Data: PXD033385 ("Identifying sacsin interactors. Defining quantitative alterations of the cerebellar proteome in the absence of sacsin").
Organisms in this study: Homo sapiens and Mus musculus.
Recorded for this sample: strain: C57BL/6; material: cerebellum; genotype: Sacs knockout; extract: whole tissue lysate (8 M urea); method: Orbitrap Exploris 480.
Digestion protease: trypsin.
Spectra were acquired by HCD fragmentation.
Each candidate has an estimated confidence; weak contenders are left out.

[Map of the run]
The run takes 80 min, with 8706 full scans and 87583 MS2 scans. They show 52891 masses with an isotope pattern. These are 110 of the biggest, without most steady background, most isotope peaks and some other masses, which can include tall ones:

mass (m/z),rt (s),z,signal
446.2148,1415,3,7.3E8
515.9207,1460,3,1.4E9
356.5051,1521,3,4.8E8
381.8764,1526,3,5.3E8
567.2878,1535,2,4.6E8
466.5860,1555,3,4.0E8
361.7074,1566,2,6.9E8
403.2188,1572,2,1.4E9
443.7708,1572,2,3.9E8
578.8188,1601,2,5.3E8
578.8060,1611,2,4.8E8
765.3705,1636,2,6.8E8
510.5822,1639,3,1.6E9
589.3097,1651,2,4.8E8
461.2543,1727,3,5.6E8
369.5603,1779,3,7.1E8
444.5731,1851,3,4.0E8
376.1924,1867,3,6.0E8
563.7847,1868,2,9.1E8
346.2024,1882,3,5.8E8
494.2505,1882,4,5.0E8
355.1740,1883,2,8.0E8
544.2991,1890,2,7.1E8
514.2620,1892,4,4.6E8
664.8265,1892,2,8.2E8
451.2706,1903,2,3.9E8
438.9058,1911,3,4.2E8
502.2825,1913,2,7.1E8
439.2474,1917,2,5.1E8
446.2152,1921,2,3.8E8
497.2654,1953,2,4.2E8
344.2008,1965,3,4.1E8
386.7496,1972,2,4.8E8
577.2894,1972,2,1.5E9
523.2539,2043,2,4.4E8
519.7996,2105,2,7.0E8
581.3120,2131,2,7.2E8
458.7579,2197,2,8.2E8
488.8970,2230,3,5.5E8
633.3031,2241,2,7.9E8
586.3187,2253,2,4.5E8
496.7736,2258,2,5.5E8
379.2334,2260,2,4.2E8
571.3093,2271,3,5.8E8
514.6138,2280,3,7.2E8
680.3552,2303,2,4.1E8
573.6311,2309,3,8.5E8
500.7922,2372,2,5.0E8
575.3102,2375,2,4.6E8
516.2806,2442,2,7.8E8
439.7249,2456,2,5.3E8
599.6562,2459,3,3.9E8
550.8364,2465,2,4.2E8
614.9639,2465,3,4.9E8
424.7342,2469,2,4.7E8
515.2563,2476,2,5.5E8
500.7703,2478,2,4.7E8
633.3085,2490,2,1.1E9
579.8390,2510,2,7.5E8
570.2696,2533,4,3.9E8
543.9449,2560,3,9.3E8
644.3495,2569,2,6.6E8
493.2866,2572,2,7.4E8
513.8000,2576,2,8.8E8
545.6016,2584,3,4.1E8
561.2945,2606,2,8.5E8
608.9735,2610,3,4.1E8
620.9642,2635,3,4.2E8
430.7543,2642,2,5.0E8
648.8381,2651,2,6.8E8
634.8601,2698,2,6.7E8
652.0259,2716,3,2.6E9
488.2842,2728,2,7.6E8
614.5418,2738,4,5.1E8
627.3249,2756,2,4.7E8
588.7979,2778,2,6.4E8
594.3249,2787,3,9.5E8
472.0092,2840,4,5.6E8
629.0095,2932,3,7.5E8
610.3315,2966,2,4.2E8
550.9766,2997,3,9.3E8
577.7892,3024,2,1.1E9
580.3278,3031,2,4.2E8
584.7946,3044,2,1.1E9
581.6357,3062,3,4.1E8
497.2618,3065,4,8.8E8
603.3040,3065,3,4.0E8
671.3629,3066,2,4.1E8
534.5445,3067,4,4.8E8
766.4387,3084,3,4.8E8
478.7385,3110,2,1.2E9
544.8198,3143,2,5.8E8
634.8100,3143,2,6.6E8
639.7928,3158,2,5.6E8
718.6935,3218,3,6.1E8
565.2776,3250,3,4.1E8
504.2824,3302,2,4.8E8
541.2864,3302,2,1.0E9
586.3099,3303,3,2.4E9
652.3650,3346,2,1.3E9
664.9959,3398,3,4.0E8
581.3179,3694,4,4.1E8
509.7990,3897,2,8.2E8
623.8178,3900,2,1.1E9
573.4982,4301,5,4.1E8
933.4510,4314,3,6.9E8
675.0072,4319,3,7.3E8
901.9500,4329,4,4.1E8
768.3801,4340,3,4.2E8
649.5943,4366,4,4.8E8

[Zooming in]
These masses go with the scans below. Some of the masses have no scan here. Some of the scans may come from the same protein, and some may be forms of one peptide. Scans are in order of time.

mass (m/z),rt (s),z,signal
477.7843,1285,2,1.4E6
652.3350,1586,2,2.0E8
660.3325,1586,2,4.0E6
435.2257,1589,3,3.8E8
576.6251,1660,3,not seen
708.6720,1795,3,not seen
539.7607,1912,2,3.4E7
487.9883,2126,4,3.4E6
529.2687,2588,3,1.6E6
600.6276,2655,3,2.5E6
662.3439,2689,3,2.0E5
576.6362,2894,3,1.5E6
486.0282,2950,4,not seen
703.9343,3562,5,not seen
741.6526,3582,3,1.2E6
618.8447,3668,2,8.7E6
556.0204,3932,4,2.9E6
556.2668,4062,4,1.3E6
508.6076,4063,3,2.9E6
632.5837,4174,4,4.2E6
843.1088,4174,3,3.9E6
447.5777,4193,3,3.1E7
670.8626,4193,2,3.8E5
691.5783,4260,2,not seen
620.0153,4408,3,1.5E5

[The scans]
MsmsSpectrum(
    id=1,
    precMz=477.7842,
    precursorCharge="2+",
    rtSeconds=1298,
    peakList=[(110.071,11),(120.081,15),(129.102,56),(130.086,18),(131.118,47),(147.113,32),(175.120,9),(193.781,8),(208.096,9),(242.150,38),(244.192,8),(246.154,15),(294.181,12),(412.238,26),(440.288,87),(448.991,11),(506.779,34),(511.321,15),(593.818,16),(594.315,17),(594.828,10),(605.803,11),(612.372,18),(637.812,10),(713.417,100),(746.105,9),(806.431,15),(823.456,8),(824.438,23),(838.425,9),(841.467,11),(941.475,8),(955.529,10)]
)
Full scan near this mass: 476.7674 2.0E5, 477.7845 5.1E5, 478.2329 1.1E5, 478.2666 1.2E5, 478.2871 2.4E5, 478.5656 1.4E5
Explained peaks: y1 147.11, y4 440.29, y5 511.32, y6 612.37, y7 713.42, y8 841.47, b2 242.15, y1-H2O 129.10, y1-NH3 130.09, y8-H2O 823.46, y8-NH3 824.44, y8-H2O^2 412.24, b6-H2O 594.32, int. PPV 294.18
Likeliest peptide: IQTTAPPVK [secure, 99%]

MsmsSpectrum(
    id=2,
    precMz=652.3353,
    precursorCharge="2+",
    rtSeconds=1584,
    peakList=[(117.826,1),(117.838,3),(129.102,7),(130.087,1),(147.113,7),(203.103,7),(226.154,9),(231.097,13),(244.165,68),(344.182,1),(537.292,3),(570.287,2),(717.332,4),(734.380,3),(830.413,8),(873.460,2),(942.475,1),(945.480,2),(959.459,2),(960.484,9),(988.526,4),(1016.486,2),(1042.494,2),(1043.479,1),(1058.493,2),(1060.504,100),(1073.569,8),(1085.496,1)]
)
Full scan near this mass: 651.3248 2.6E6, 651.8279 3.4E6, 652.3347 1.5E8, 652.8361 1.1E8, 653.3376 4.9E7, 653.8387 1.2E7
Explained peaks: y1 147.11, y2 244.17, y5 570.29, y7 873.46, y8 960.48, y9 1073.57, y9^2 537.29, b2 231.10, b3 344.18, b6 734.38, b8 945.48, b9 1060.50, y1-H2O 129.10, y1-NH3 130.09, y2-H2O 226.15, y8-H2O 942.48, b9-H2O 1042.49, b9-NH3 1043.48, a2 203.10
Likeliest peptide: TEISFRPNDPK [secure, 99%]

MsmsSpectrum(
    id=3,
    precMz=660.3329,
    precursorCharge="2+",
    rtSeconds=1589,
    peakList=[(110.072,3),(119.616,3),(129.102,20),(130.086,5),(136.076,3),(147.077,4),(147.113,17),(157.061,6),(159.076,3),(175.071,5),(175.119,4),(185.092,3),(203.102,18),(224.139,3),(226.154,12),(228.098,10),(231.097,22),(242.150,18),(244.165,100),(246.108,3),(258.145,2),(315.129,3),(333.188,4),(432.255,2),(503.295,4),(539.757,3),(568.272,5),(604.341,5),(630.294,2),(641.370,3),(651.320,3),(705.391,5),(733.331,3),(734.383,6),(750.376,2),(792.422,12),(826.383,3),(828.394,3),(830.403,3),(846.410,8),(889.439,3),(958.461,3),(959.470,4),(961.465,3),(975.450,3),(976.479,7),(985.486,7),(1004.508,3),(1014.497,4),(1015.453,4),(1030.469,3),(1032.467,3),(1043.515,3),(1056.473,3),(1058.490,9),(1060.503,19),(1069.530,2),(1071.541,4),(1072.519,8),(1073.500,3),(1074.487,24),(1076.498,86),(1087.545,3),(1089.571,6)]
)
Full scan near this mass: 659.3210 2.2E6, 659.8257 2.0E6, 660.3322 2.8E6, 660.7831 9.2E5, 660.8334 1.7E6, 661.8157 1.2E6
Compared with scan 2, this peptide measures about 16.00 Da heavier. Recurring here: that scan's b2, b6, y1 and y2. Moved by the same mass: that scan's b8 to 961.47, b9 to 1076.50, y7 to 889.44, y8 to 976.48, y9 to 1089.57.
Explained peaks: y1 147.11, y2 244.17, y7 889.44, y8 976.48, y9 1089.57, b2 231.10, b6 734.38, b8 961.47, b9 1076.50, y1-H2O 129.10, y1-NH3 130.09, y2-H2O 226.15, y5-H2O 568.27, y8-H2O 958.46, y8-NH3 959.47, y9-H2O 1071.54, b7-NH3 830.40, b9-H2O 1058.49, a2 203.10, precursor-H2O^2 651.32, int. P(ox)N 228.10
Likeliest peptide: TEISFRP(ox)NDPK [favoured, 75%]

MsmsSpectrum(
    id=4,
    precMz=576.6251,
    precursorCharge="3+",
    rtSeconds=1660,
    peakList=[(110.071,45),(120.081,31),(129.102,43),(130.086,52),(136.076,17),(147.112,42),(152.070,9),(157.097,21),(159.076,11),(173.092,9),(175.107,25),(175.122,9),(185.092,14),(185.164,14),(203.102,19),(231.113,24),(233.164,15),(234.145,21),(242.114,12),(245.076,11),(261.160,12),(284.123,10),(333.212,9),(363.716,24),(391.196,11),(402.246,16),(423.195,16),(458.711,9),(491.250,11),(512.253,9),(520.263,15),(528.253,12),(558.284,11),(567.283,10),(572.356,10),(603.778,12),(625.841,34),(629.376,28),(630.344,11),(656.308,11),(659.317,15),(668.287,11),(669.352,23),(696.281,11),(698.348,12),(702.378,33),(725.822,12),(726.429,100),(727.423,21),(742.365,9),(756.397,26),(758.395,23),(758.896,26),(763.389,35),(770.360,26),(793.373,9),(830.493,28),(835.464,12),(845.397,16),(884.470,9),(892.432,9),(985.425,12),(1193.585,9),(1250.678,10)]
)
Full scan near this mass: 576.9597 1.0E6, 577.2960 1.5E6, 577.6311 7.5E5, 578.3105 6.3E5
Explained peaks: y1 147.11, y2 234.15, y3 333.21, y8 830.49, y12 1250.68, y12^2 625.84, y13^2 669.35, y15^2 763.39, b2 203.10, y1-H2O 129.10, y1-NH3 130.09, b2-H2O 185.09, b3-H2O 242.11, a2 175.11, int. PEG 284.12, int. HPTS 423.20, immonium H 110.07
Likeliest peptide: TTGMSPEGHPTSLVVSK [probable, 90%]

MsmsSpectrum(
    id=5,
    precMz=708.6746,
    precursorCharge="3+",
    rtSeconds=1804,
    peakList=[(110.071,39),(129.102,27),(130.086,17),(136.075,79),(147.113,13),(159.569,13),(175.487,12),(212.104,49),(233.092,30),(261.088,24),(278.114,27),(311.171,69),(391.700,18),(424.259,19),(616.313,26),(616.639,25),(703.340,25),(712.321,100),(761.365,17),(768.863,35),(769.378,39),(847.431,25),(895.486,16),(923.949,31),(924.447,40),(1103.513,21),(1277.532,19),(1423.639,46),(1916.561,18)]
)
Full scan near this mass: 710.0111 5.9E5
Explained peaks: y1 147.11, y7 847.43, y12 1423.64, y12^2 712.32, y13^2 768.86, y16^2 923.95, b2 278.11, y1-H2O 129.10, y1-NH3 130.09, b2-NH3 261.09, int. NP 212.10, int. PNV 311.17, immonium Y 136.08, y16^2 isotope 924.45
Likeliest peptide: YNPNVLPVQC(triox)TGKRDEDK [outside chance, 35%]

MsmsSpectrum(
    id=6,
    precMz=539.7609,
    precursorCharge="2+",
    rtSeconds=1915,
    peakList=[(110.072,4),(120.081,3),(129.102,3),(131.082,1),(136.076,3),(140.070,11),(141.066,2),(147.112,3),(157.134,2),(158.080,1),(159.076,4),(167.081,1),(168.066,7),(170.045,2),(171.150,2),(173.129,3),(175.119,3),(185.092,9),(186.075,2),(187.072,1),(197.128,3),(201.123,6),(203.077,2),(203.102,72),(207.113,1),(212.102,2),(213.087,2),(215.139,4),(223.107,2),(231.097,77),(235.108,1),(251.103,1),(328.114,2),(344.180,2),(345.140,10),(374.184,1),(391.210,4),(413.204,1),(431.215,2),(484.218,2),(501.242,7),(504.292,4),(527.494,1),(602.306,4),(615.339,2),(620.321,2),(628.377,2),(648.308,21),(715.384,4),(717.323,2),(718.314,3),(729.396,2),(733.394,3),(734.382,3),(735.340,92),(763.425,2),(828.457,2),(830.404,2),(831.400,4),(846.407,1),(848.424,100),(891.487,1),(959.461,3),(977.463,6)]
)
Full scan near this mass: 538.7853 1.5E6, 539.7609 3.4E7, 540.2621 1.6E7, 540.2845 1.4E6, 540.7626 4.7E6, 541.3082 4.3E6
Against scan 2, the neutral mass is about 225.15 Da lighter. Recurring here: scan 2's b2, b3 and b6. Moved by the same mass: scan 2's y5 to 345.14 (y3 here), y7 to 648.31 (y5 here), y8 to 735.34 (y6 here), y9 to 848.42 (y7 here).
Explained peaks: y3 345.14, y4 501.24, y5 648.31, y6 735.34, y7 848.42, y8 977.46, b2 231.10, b3 344.18, b4 431.22, b6 734.38, y3-NH3 328.11, y4-NH3 484.22, y6-H2O 717.32, y6-NH3 718.31, y7-NH3 831.40, y8-H2O 959.46, b2-H2O 213.09, b4-H2O 413.20, a2 203.10, int. IS-CO 173.13, int. IS 201.12, int. SF-CO 207.11, int. PN 212.10, int. SF 235.11, int. SFR 391.21, int. ISFR 504.29, immonium F 120.08
Likeliest peptide: TEISFRPND [secure, 99%]

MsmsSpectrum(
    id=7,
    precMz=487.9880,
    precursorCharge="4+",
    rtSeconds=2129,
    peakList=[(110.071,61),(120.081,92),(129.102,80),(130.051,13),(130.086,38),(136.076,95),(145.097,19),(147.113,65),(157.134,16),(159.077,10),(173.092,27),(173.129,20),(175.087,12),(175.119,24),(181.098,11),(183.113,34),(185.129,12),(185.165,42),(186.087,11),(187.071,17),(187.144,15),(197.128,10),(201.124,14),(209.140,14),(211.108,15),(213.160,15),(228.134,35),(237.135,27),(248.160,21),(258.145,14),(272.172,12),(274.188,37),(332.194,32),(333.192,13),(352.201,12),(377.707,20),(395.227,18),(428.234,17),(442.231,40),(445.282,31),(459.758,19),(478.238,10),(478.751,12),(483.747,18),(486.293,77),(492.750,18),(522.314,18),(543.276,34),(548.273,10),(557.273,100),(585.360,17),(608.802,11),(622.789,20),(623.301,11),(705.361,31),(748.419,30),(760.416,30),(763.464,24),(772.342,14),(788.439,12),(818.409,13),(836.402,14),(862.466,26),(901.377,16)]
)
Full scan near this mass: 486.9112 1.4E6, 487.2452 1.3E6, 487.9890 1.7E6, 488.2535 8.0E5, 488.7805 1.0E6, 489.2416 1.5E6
Explained peaks: y1 147.11, y2 248.16, y3 395.23, y5 705.36, y6 836.40, b6^2 377.71, b7^2 442.23, b8^2 492.75, b9^2 557.27, b10^2 622.79, y1-H2O 129.10, y1-NH3 130.09, b8-H2O^2 483.75, b9-H2O^2 548.27, immonium F 120.08, immonium Y 136.08
Likeliest peptide: RRANQQETEMFYFTK [secure, 99%]
Apparently also in the isolation window: LNYVPLEK/2 at m/z 488.28, with b2 228.13, y4 486.29, y5 585.36, y6 748.42, y7 862.47

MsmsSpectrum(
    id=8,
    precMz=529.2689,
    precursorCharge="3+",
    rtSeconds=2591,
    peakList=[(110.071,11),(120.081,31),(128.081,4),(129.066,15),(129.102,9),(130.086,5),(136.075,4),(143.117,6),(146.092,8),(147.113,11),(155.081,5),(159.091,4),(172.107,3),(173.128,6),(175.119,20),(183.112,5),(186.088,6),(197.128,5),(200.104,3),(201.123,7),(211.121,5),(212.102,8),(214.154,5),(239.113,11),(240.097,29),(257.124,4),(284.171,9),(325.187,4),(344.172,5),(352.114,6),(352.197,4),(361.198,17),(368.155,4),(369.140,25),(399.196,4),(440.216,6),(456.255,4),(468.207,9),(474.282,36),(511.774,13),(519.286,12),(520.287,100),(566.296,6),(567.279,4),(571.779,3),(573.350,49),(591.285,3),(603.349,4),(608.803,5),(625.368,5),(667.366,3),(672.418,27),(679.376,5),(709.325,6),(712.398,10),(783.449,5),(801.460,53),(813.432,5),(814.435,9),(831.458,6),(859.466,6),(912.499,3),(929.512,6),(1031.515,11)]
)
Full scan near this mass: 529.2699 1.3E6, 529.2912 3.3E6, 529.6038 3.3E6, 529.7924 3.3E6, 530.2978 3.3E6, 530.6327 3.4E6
Explained peaks: y1 147.11, y2 284.17, y3 399.20, y5 625.37, y6 712.40, y7 859.47, y9 1031.52, y11^2 608.80, b2 200.10, y1-H2O 129.10, y1-NH3 130.09, y10-NH3^2 571.78, b4-H2O 352.20, b8-H2O 709.33, a2 172.11, immonium H 110.07, immonium F 120.08
Likeliest peptide: QAAVGQGDFSLLDHK [secure, 99%]

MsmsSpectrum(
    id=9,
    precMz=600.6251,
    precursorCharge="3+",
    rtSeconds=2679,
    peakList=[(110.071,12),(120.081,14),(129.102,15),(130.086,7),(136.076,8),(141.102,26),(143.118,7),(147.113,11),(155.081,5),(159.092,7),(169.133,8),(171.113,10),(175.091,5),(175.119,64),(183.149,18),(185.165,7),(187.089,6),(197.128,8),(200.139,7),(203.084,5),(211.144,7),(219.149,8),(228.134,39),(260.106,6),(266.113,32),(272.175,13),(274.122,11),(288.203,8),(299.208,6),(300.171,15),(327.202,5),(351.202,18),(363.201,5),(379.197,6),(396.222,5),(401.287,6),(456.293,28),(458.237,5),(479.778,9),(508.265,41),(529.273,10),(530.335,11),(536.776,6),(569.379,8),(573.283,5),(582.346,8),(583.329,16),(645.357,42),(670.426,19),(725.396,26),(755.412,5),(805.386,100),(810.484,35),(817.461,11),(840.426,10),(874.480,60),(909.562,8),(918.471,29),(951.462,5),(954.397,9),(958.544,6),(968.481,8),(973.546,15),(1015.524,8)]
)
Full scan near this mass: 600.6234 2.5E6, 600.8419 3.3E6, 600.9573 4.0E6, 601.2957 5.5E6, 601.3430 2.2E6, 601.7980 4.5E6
Explained peaks: y1 147.11, y4 458.24, y5 529.27, y7 725.40, y7^2 363.20, y8 840.43, y9 968.48, b2 300.17, b5 573.28, y1-H2O 129.10, y1-NH3 130.09, y9-NH3 951.46, a2 272.18, immonium H 110.07, immonium W 159.09
Likeliest peptide: LWMAAMQQDPVASSHK [probable, 90%]

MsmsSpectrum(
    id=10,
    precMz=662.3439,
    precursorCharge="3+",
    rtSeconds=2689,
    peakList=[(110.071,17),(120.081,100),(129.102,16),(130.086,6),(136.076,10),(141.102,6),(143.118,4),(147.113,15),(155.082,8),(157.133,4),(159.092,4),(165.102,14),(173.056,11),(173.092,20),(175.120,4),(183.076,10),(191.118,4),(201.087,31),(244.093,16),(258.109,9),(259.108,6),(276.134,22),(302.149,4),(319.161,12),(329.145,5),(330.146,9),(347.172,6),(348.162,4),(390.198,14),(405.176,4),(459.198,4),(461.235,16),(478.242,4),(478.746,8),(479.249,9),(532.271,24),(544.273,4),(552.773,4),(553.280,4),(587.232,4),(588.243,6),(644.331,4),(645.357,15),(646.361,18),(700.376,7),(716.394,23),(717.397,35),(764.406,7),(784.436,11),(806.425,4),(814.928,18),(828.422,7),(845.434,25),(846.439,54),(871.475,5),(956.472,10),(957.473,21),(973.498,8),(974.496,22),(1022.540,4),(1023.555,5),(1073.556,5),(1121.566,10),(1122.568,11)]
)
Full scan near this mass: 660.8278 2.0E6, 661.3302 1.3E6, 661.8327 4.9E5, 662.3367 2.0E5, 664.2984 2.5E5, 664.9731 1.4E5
Explained peaks: y1 147.11, y9 1073.56, y12^2 700.38, y13^2 764.41, y14^2 814.93, y15^2 871.48, b2 173.06, b3 244.09, y1-H2O 129.10, y1-NH3 130.09, y14-NH3^2 806.43, int. EQA 329.15, immonium H 110.07, immonium F 120.08
Likeliest peptide: DGALTQLNVAFSREQAHK [probable, 90%]
Apparently also in the isolation window: EAFQEALAAAGDK/2 at m/z 660.82, with b2 201.09, y3 319.16, y4 390.20, y5 461.24, y6 532.27, y7 645.36, y8 716.39, y9 845.43, y10 973.50

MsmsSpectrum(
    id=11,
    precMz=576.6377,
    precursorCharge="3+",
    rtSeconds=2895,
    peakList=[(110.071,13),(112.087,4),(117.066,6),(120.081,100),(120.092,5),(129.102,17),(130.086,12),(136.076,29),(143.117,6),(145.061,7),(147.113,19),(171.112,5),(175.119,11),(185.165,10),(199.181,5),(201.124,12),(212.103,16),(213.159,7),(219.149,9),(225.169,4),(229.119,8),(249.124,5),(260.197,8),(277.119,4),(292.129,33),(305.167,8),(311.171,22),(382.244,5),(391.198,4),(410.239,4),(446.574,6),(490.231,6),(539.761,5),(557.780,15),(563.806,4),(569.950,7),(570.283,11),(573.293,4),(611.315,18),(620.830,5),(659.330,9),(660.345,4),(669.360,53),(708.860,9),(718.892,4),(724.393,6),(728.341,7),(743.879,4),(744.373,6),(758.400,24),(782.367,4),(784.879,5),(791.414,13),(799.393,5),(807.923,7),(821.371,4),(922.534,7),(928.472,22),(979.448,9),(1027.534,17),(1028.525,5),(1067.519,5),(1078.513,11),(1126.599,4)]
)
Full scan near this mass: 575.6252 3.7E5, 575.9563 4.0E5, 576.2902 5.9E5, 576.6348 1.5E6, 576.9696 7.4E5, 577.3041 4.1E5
Explained peaks: y1 147.11, y2 260.20, y7 791.41, y8 928.47, y9 1027.53, y10 1126.60, y10^2 563.81, y11^2 620.83, y12^2 669.36, y13^2 718.89, b2 145.06, b3 292.13, b4 391.20, y1-H2O 129.10, y1-NH3 130.09, y12-H2O^2 660.35, a2 117.07, int. VI-CO 185.17, int. EV-CO 201.12, int. PN 212.10, int. VI 213.16, int. EV 229.12, int. VPN 311.17, int. VPNV 410.24, immonium H 110.07, immonium F 120.08
Likeliest peptide: SGFVPNVVHSSEEVIK [secure, 99%]

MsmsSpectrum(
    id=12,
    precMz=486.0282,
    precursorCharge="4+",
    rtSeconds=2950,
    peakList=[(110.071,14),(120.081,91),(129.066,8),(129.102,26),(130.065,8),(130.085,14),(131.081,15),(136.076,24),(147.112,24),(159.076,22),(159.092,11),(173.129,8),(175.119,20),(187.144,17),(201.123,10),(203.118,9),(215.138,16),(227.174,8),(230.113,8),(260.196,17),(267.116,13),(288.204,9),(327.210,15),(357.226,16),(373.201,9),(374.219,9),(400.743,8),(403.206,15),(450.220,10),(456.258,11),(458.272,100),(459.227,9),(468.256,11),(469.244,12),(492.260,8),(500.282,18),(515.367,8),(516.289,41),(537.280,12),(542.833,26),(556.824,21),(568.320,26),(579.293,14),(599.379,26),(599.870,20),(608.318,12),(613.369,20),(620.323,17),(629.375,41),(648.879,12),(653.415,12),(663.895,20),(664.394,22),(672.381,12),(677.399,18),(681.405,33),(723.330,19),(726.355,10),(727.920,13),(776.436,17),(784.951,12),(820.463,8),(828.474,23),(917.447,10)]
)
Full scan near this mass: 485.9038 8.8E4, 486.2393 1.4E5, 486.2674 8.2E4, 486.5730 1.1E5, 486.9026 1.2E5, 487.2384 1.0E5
Explained peaks: y1 147.11, y4 515.37, y9^2 542.83, y10^2 599.38, y11^2 663.90, y12^2 727.92, y13^2 784.95, y14^2 820.46, b2 215.14, b4 373.20, y1-H2O 129.10, y1-NH3 130.09, y5-NH3 613.37, y13-NH3^2 776.44, b5-H2O 469.24, a2 187.14, int. EIGR 456.26, y11^2 isotope 664.39
Likeliest peptide: LTSANQEIGRLQDLVRK [secure, 99%]

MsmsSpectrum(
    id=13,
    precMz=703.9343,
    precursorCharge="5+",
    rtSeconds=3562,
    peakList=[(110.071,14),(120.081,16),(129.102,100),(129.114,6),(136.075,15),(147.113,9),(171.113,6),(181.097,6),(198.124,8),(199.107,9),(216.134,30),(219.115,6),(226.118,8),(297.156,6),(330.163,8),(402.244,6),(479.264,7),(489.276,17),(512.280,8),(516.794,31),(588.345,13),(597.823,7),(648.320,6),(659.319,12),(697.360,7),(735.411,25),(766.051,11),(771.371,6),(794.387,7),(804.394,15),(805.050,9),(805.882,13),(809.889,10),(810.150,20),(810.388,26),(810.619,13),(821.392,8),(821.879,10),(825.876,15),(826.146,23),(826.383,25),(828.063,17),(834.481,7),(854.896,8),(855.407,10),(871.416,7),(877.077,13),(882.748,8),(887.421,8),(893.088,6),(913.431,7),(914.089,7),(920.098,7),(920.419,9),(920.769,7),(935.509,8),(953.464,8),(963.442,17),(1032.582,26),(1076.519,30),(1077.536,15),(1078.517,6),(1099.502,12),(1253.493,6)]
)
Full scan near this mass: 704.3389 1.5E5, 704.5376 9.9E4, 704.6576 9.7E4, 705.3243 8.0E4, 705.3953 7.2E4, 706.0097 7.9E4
Explained peaks: y1 147.11, y4 479.26, y7 871.42, y9 1099.50, y16^2 953.46, y20^3 766.05, y21^3 804.39, y22^3 828.06, y23^3 877.08, y24^3 920.10, b2 216.13, b6 512.28, b7 659.32, b7^2 330.16, b9 887.42, b26^3 920.42, y1-H2O 129.10, b2-H2O 198.12, b2-NH3 199.11, int. PGA 226.12, int. PGAA 297.16, immonium H 110.07, immonium F 120.08, immonium R 129.11, immonium Y 136.08
Likeliest peptide: SKPGAAM(ox)VEM(ox)ADGYAVDRAITHLNNNFMFGQK [probable, 90%]

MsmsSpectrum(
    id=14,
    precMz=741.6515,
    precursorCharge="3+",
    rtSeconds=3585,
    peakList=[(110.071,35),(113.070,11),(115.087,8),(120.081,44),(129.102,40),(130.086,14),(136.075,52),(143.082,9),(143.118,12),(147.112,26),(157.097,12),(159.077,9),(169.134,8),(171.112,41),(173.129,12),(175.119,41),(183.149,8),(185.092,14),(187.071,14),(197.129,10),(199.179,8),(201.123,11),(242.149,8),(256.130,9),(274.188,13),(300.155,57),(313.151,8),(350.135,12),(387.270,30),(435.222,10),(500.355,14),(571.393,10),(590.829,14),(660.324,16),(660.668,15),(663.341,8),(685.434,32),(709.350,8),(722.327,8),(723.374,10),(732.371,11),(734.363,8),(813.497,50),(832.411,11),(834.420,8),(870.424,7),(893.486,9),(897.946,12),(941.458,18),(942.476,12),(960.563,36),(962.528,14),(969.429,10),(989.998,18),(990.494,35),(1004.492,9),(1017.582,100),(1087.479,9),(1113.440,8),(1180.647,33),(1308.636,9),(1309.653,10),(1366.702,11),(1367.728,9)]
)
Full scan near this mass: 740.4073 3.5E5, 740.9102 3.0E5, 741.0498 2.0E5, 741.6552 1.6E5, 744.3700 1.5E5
Explained peaks: no ion series assigned
Likeliest peptide: unassigned
Seems to contain ions of: LGEYGFQNAILVR/2 at m/z 740.40, with b2 171.11, y1 175.12, y2 274.19, b3 300.16, y3 387.27, y4 500.36, y5 571.39, y6 685.43, y7 813.50, y8 960.56, y9 1017.58, y10 1180.65, y12 1366.70

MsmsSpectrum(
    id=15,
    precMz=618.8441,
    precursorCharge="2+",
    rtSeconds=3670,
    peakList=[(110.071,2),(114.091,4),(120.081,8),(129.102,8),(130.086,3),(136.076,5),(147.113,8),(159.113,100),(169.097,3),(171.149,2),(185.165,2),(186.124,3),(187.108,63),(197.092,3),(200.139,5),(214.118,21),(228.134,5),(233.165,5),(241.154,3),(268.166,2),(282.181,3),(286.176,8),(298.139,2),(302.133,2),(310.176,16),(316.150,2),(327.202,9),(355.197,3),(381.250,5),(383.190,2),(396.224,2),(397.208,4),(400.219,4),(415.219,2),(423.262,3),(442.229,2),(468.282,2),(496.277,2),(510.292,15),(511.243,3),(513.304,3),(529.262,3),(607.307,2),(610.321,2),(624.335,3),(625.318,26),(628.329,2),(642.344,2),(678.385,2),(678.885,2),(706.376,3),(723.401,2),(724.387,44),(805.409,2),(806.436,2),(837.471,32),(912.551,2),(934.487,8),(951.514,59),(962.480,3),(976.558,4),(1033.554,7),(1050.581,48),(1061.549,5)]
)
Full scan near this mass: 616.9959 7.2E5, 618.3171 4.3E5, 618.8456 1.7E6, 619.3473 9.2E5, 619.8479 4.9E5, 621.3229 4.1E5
Explained peaks: y1 147.11, y2 310.18, y3 423.26, y4 510.29, y5 625.32, y6 724.39, y7 837.47, y8 951.51, y9 1050.58, b2 187.11, b3 286.18, b4 400.22, b5 513.30, y1-H2O 129.10, y1-NH3 130.09, y5-H2O 607.31, y6-H2O 706.38, y8-NH3 934.49, y9-NH3 1033.55, b2-H2O 169.10, b3-H2O 268.17, b4-NH3 383.19, b5-NH3 496.28, a2 159.11, int. VN-CO 186.12, int. NL-CO 200.14, int. VN 214.12, int. NL 228.13, int. DSI-H2O 298.14, int. VDS 302.13, int. DSI 316.15, int. VNL 327.20, int. LVDS 415.22, int. NLVD 442.23, immonium Y 136.08
Likeliest peptide: SVVNLVDSIYK [secure, 99%]

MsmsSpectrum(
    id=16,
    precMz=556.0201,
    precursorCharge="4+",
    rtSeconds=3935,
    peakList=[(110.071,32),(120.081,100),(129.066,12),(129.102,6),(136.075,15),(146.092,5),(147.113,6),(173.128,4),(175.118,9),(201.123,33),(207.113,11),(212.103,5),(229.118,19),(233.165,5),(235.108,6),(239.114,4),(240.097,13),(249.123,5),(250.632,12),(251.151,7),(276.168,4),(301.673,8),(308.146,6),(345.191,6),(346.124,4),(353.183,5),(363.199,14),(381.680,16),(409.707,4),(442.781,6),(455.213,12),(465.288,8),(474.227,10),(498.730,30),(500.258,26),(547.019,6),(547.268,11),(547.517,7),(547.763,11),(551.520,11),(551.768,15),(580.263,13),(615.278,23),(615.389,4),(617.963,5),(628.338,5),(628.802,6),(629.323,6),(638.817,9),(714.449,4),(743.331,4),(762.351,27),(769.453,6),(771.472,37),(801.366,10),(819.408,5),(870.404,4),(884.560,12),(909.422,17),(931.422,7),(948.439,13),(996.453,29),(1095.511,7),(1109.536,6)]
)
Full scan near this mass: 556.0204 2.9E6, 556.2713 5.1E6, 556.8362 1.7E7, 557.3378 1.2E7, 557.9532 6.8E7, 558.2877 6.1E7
Explained peaks: y1 175.12, y2 276.17, y3 363.20, y4 500.26, y4^2 250.63, y5 615.28, y5^2 308.15, y6 762.35, y6^2 381.68, y7 909.42, y7^2 455.21, y8 996.45, y8^2 498.73, y9 1109.54, y10^2 628.80, y13^2 801.37, y14^3 580.26, y15^3 617.96, y3-H2O 345.19, b2-H2O 239.11, b2-NH3 240.10, b3-NH3 353.18, b4-H2O 465.29, b5-H2O^2 301.67, b7-NH3 819.41, b7-H2O^2 409.71, b8-NH3 948.44, b8-H2O^2 474.23, b9-NH3 1095.51, b9-H2O^2 547.76, precursor-H2O^4 551.52, precursor-NH3^4 551.77, int. LS-CO 173.13, int. LS 201.12, int. SF-CO 207.11, int. SF 235.11, int. LH 251.15, int. SEE 346.12, immonium H 110.07, immonium F 120.08
Likeliest peptide: QQILHSEEFLSFFDHSTR [secure, 99%]

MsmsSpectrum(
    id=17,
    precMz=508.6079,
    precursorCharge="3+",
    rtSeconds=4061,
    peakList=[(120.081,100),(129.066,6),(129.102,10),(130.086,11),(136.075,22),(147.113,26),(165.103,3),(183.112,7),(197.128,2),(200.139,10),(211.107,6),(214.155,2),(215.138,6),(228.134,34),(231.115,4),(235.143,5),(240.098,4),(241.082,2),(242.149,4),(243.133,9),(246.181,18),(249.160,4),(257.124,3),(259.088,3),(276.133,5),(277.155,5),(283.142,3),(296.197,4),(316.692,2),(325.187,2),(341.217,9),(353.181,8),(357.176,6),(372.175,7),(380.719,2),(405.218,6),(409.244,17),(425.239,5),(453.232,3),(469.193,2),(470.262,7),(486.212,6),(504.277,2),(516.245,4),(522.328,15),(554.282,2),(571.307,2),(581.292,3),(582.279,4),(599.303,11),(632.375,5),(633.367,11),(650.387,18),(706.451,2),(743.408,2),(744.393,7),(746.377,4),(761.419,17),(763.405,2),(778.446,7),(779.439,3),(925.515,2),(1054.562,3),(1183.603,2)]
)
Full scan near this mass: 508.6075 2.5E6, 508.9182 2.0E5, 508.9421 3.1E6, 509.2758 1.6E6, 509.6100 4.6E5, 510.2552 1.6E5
Explained peaks: y1 147.11, y2 246.18, y3 409.24, y4 522.33, y5 650.39, y6 778.45, y7 925.52, y8 1054.56, y9 1183.60, b2 228.13, b3 341.22, b4 470.26, b5 599.30, b6 746.38, y1-H2O 129.10, y1-NH3 130.09, y6-NH3 761.42, b2-NH3 211.11, b4-NH3 453.23, b5-H2O 581.29, b5-NH3 582.28, a2 200.14, a5 571.31, int. QL-CO 214.16, int. LE-CO 215.14, int. QL 242.15, int. LE 243.13, int. LY-CO 249.16, int. QQ 257.12, int. FQ 276.13, int. LY 277.16, int. NLE 357.18, int. LEE 372.18, immonium F 120.08, immonium Y 136.08
Likeliest peptide: LNLEEFQQLYVK [secure, 99%]

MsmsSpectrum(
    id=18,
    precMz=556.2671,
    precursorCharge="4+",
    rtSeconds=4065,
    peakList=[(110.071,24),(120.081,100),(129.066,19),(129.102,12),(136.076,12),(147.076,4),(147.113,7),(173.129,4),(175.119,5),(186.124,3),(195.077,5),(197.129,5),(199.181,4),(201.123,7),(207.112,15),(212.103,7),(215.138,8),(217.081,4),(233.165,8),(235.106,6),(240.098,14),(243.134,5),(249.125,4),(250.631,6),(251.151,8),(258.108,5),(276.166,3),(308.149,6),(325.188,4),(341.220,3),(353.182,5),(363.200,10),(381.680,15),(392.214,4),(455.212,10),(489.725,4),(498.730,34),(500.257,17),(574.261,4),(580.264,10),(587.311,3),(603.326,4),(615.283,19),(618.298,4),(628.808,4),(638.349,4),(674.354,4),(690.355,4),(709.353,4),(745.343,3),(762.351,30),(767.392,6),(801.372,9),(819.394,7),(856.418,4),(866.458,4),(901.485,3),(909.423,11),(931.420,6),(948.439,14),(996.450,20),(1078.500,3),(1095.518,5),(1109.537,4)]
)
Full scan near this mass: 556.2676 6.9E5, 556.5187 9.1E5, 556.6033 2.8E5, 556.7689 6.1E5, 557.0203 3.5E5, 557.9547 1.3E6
Relative to scan 16, this peptide measures about 0.99 Da heavier. Shared peaks include that scan's y7, y7^2, y8, y8^2, y9, y10^2, y13^2 and y14^3.
Explained peaks: y1 175.12, y2 276.17, y3 363.20, y4 500.26, y4^2 250.63, y5 615.28, y5^2 308.15, y6 762.35, y6^2 381.68, y7 909.42, y7^2 455.21, y8 996.45, y8^2 498.73, y9 1109.54, y10^2 628.81, y13^2 801.37, y14^3 580.26, b2 258.11, y8-H2O^2 489.73, b2-H2O 240.10, b3-H2O 353.18, b5-H2O 603.33, b6-H2O 690.36, b7-H2O 819.39, b8-H2O 948.44, b9-H2O 1095.52, int. LS-CO 173.13, int. LS 201.12, int. SF-CO 207.11, int. SE 217.08, int. SF 235.11, int. LH 251.15, immonium H 110.07, immonium F 120.08
Likeliest peptide: Q(deam)QILHSEEFLSFFDHSTR [probable, 90%] / QQ(deam)ILHSEEFLSFFDHSTR [outside chance, 5%]
Positional isomers that this scan does not fully resolve.

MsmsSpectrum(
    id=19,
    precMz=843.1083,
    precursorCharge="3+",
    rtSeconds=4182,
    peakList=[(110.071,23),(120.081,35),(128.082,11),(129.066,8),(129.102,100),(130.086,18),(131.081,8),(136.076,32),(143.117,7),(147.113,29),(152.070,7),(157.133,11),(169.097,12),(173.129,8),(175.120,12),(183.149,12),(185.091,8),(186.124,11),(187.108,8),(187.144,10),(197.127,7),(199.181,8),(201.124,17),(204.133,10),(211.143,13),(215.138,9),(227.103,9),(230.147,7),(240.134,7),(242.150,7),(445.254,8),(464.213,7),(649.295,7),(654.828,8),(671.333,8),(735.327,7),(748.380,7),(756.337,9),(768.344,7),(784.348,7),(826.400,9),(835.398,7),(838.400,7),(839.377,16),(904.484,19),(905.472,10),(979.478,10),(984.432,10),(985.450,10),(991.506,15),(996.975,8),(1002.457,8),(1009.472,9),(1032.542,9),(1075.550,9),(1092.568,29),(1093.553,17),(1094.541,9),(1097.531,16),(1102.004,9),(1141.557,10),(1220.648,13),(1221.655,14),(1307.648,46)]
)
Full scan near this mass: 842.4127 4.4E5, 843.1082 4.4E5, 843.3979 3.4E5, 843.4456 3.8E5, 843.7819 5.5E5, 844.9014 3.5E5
Explained peaks: y1 147.11, y2 204.13, y4 464.21, y6 756.34, y8 984.43, y9 1097.53, y11 1307.65, b7 904.48, b8 991.51, b9 1092.57, b10 1220.65, b17^2 1032.54, y1-H2O 129.10, y1-NH3 130.09, y2-H2O 186.12, y2-NH3 187.11, b9-NH3 1075.55, immonium Y 136.08, b10 isotope 1221.66
Likeliest peptide: RIQTYLESTKPIIDLYEEMGK [secure, 99%]

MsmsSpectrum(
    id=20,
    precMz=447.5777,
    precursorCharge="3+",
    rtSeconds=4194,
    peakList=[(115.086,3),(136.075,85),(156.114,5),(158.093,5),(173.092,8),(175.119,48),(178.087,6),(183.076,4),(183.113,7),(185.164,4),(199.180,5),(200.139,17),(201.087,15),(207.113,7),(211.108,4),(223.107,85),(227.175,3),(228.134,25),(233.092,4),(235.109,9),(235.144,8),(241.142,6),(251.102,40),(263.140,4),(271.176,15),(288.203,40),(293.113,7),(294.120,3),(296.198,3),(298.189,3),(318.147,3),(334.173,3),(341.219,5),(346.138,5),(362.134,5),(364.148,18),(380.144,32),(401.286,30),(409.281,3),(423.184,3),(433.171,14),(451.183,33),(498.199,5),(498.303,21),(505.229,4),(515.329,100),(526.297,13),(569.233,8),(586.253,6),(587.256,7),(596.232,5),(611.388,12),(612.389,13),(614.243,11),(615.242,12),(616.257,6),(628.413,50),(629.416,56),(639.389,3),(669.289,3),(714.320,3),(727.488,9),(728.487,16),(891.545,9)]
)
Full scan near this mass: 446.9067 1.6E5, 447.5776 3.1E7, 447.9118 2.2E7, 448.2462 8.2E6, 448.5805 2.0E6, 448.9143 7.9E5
Explained peaks: y1 175.12, y2 288.20, y3 401.29, y4 515.33, y5 628.41, y6 727.49, b2 251.10, b3 380.14, b4 451.18, b5 614.24, y1-NH3 158.09, y2-NH3 271.18, y4-NH3 498.30, y5-NH3 611.39, b2-H2O 233.09, b3-H2O 362.13, b4-H2O 433.17, b5-H2O 596.23, a2 223.11, a4 423.18, a5 586.25, int. EA-CO 173.09, int. EA-H2O 183.08, int. II-CO 199.18, int. LN-CO 200.14, int. EA 201.09, int. AY-CO 207.11, int. II 227.18, int. LN 228.13, int. AY 235.11, int. YV-CO 235.14, int. YV 263.14, int. YE 293.11, int. AYV 334.17, int. LNI 341.22, int. YEA-H2O 346.14, int. YEA 364.15, immonium Y 136.08
Likeliest peptide: SYEAYVLNIIR [secure, 99%]

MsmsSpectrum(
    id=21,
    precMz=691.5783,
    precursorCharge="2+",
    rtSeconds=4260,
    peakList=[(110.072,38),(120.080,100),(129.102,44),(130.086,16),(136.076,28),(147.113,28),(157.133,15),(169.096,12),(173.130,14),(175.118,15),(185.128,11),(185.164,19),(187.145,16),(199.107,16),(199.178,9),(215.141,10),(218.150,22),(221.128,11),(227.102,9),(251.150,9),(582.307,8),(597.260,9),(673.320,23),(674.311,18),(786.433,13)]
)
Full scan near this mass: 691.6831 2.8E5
Explained peaks: no ion series assigned
Likeliest peptide: no peptide assigned

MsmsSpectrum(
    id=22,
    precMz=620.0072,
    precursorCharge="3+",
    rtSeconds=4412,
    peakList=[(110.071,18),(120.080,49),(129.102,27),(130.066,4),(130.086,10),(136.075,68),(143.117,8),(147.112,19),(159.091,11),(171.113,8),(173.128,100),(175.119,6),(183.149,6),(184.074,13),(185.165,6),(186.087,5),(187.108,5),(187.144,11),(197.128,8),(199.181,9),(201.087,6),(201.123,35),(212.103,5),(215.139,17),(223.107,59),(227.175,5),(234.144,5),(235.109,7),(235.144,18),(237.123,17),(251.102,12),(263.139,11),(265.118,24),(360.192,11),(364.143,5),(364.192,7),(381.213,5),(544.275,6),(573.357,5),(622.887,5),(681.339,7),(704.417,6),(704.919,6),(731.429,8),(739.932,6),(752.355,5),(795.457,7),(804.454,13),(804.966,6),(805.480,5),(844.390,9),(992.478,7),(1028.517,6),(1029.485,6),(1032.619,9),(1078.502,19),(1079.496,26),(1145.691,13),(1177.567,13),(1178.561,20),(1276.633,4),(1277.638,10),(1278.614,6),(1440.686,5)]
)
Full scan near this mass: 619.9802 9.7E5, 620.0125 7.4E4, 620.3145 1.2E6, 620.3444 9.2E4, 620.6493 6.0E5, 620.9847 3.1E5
Relative to scan 20, the neutral mass is about 517.29 Da heavier. Shared peaks include scan 20's b2. Shifted by that mass: that scan's y2 to 805.48 (y6 here), y4 to 1032.62 (y8 here), y5 to 1145.69 (y9 here).
Explained peaks: y1 147.11, y6 805.48, y8 1032.62, y9 1145.69, y9^2 573.36, y10^2 622.89, y11^2 704.42, y12^2 739.93, y13^2 804.45, b2 251.10, y1-H2O 129.10, y1-NH3 130.09, y2-NH3^2 130.07, y12-NH3^2 731.43, y13-H2O^2 795.46, a2 223.11, immonium F 120.08, immonium Y 136.08, y11^2 isotope 704.92
Likeliest peptide: SYEAYVLNIIRFLEK [secure, 99%]

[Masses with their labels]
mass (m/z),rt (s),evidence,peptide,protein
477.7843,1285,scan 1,IQTTAPPVK,Por
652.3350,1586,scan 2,TEISFRPNDPK,Atp1b1
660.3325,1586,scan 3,TEISFRP(ox)NDPK (uncertain),"Atp1b1, if the peptide is right"
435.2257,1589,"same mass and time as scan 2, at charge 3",TEISFRPNDPK,Atp1b1
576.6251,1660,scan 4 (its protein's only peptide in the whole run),TTGMSPEGHPTSLVVSK,Fam234b (rests on one peptide)
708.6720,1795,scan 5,YNPNVLPVQC(triox)TGKRDEDK (only a guess),"Atp1b1, if the peptide is right"
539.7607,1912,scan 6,TEISFRPND,Atp1b1
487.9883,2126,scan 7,RRANQQETEMFYFTK,Srgap3
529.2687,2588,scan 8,QAAVGQGDFSLLDHK,Sco2
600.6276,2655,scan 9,LWMAAMQQDPVASSHK,Gsto1
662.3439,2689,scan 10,DGALTQLNVAFSREQAHK,Por
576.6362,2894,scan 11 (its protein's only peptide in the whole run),SGFVPNVVHSSEEVIK,Rab39b (rests on one peptide)
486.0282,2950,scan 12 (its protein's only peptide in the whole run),LTSANQEIGRLQDLVRK,Fam184a (rests on one peptide)
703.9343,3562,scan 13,SKPGAAM(ox)VEM(ox)ADGYAVDRAITHLNNNFMFGQK,Hnrnpl
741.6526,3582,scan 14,unlabelled,-
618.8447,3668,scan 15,SVVNLVDSIYK,Adam23
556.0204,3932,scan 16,QQILHSEEFLSFFDHSTR,Dync1i2
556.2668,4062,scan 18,Q(deam)QILHSEEFLSFFDHSTR (site uncertain),Dync1i2
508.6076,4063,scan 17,LNLEEFQQLYVK,Vsnl1
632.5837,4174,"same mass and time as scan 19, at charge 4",RIQTYLESTKPIIDLYEEMGK,Cmpk1
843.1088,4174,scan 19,RIQTYLESTKPIIDLYEEMGK,Cmpk1
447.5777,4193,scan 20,SYEAYVLNIIR,Atp1b1
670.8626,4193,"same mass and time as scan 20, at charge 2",SYEAYVLNIIR,Atp1b1
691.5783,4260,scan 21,unlabelled,-
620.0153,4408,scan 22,SYEAYVLNIIRFLEK,Atp1b1

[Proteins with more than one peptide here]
- Scans 1 and 10: 2 peptides of NADPH--cytochrome P450 reductase (Por, P37040). These scans cover residues 57-65 and 585-602 of its 678 residues.
- Scans 2, 6, 20 and 22: 4 peptides of Sodium/potassium-transporting ATPase subunit beta-1 (Atp1b1, P14094). These scans cover residues 86-111 of its 304 residues. Scans 3 and 5 may belong here too.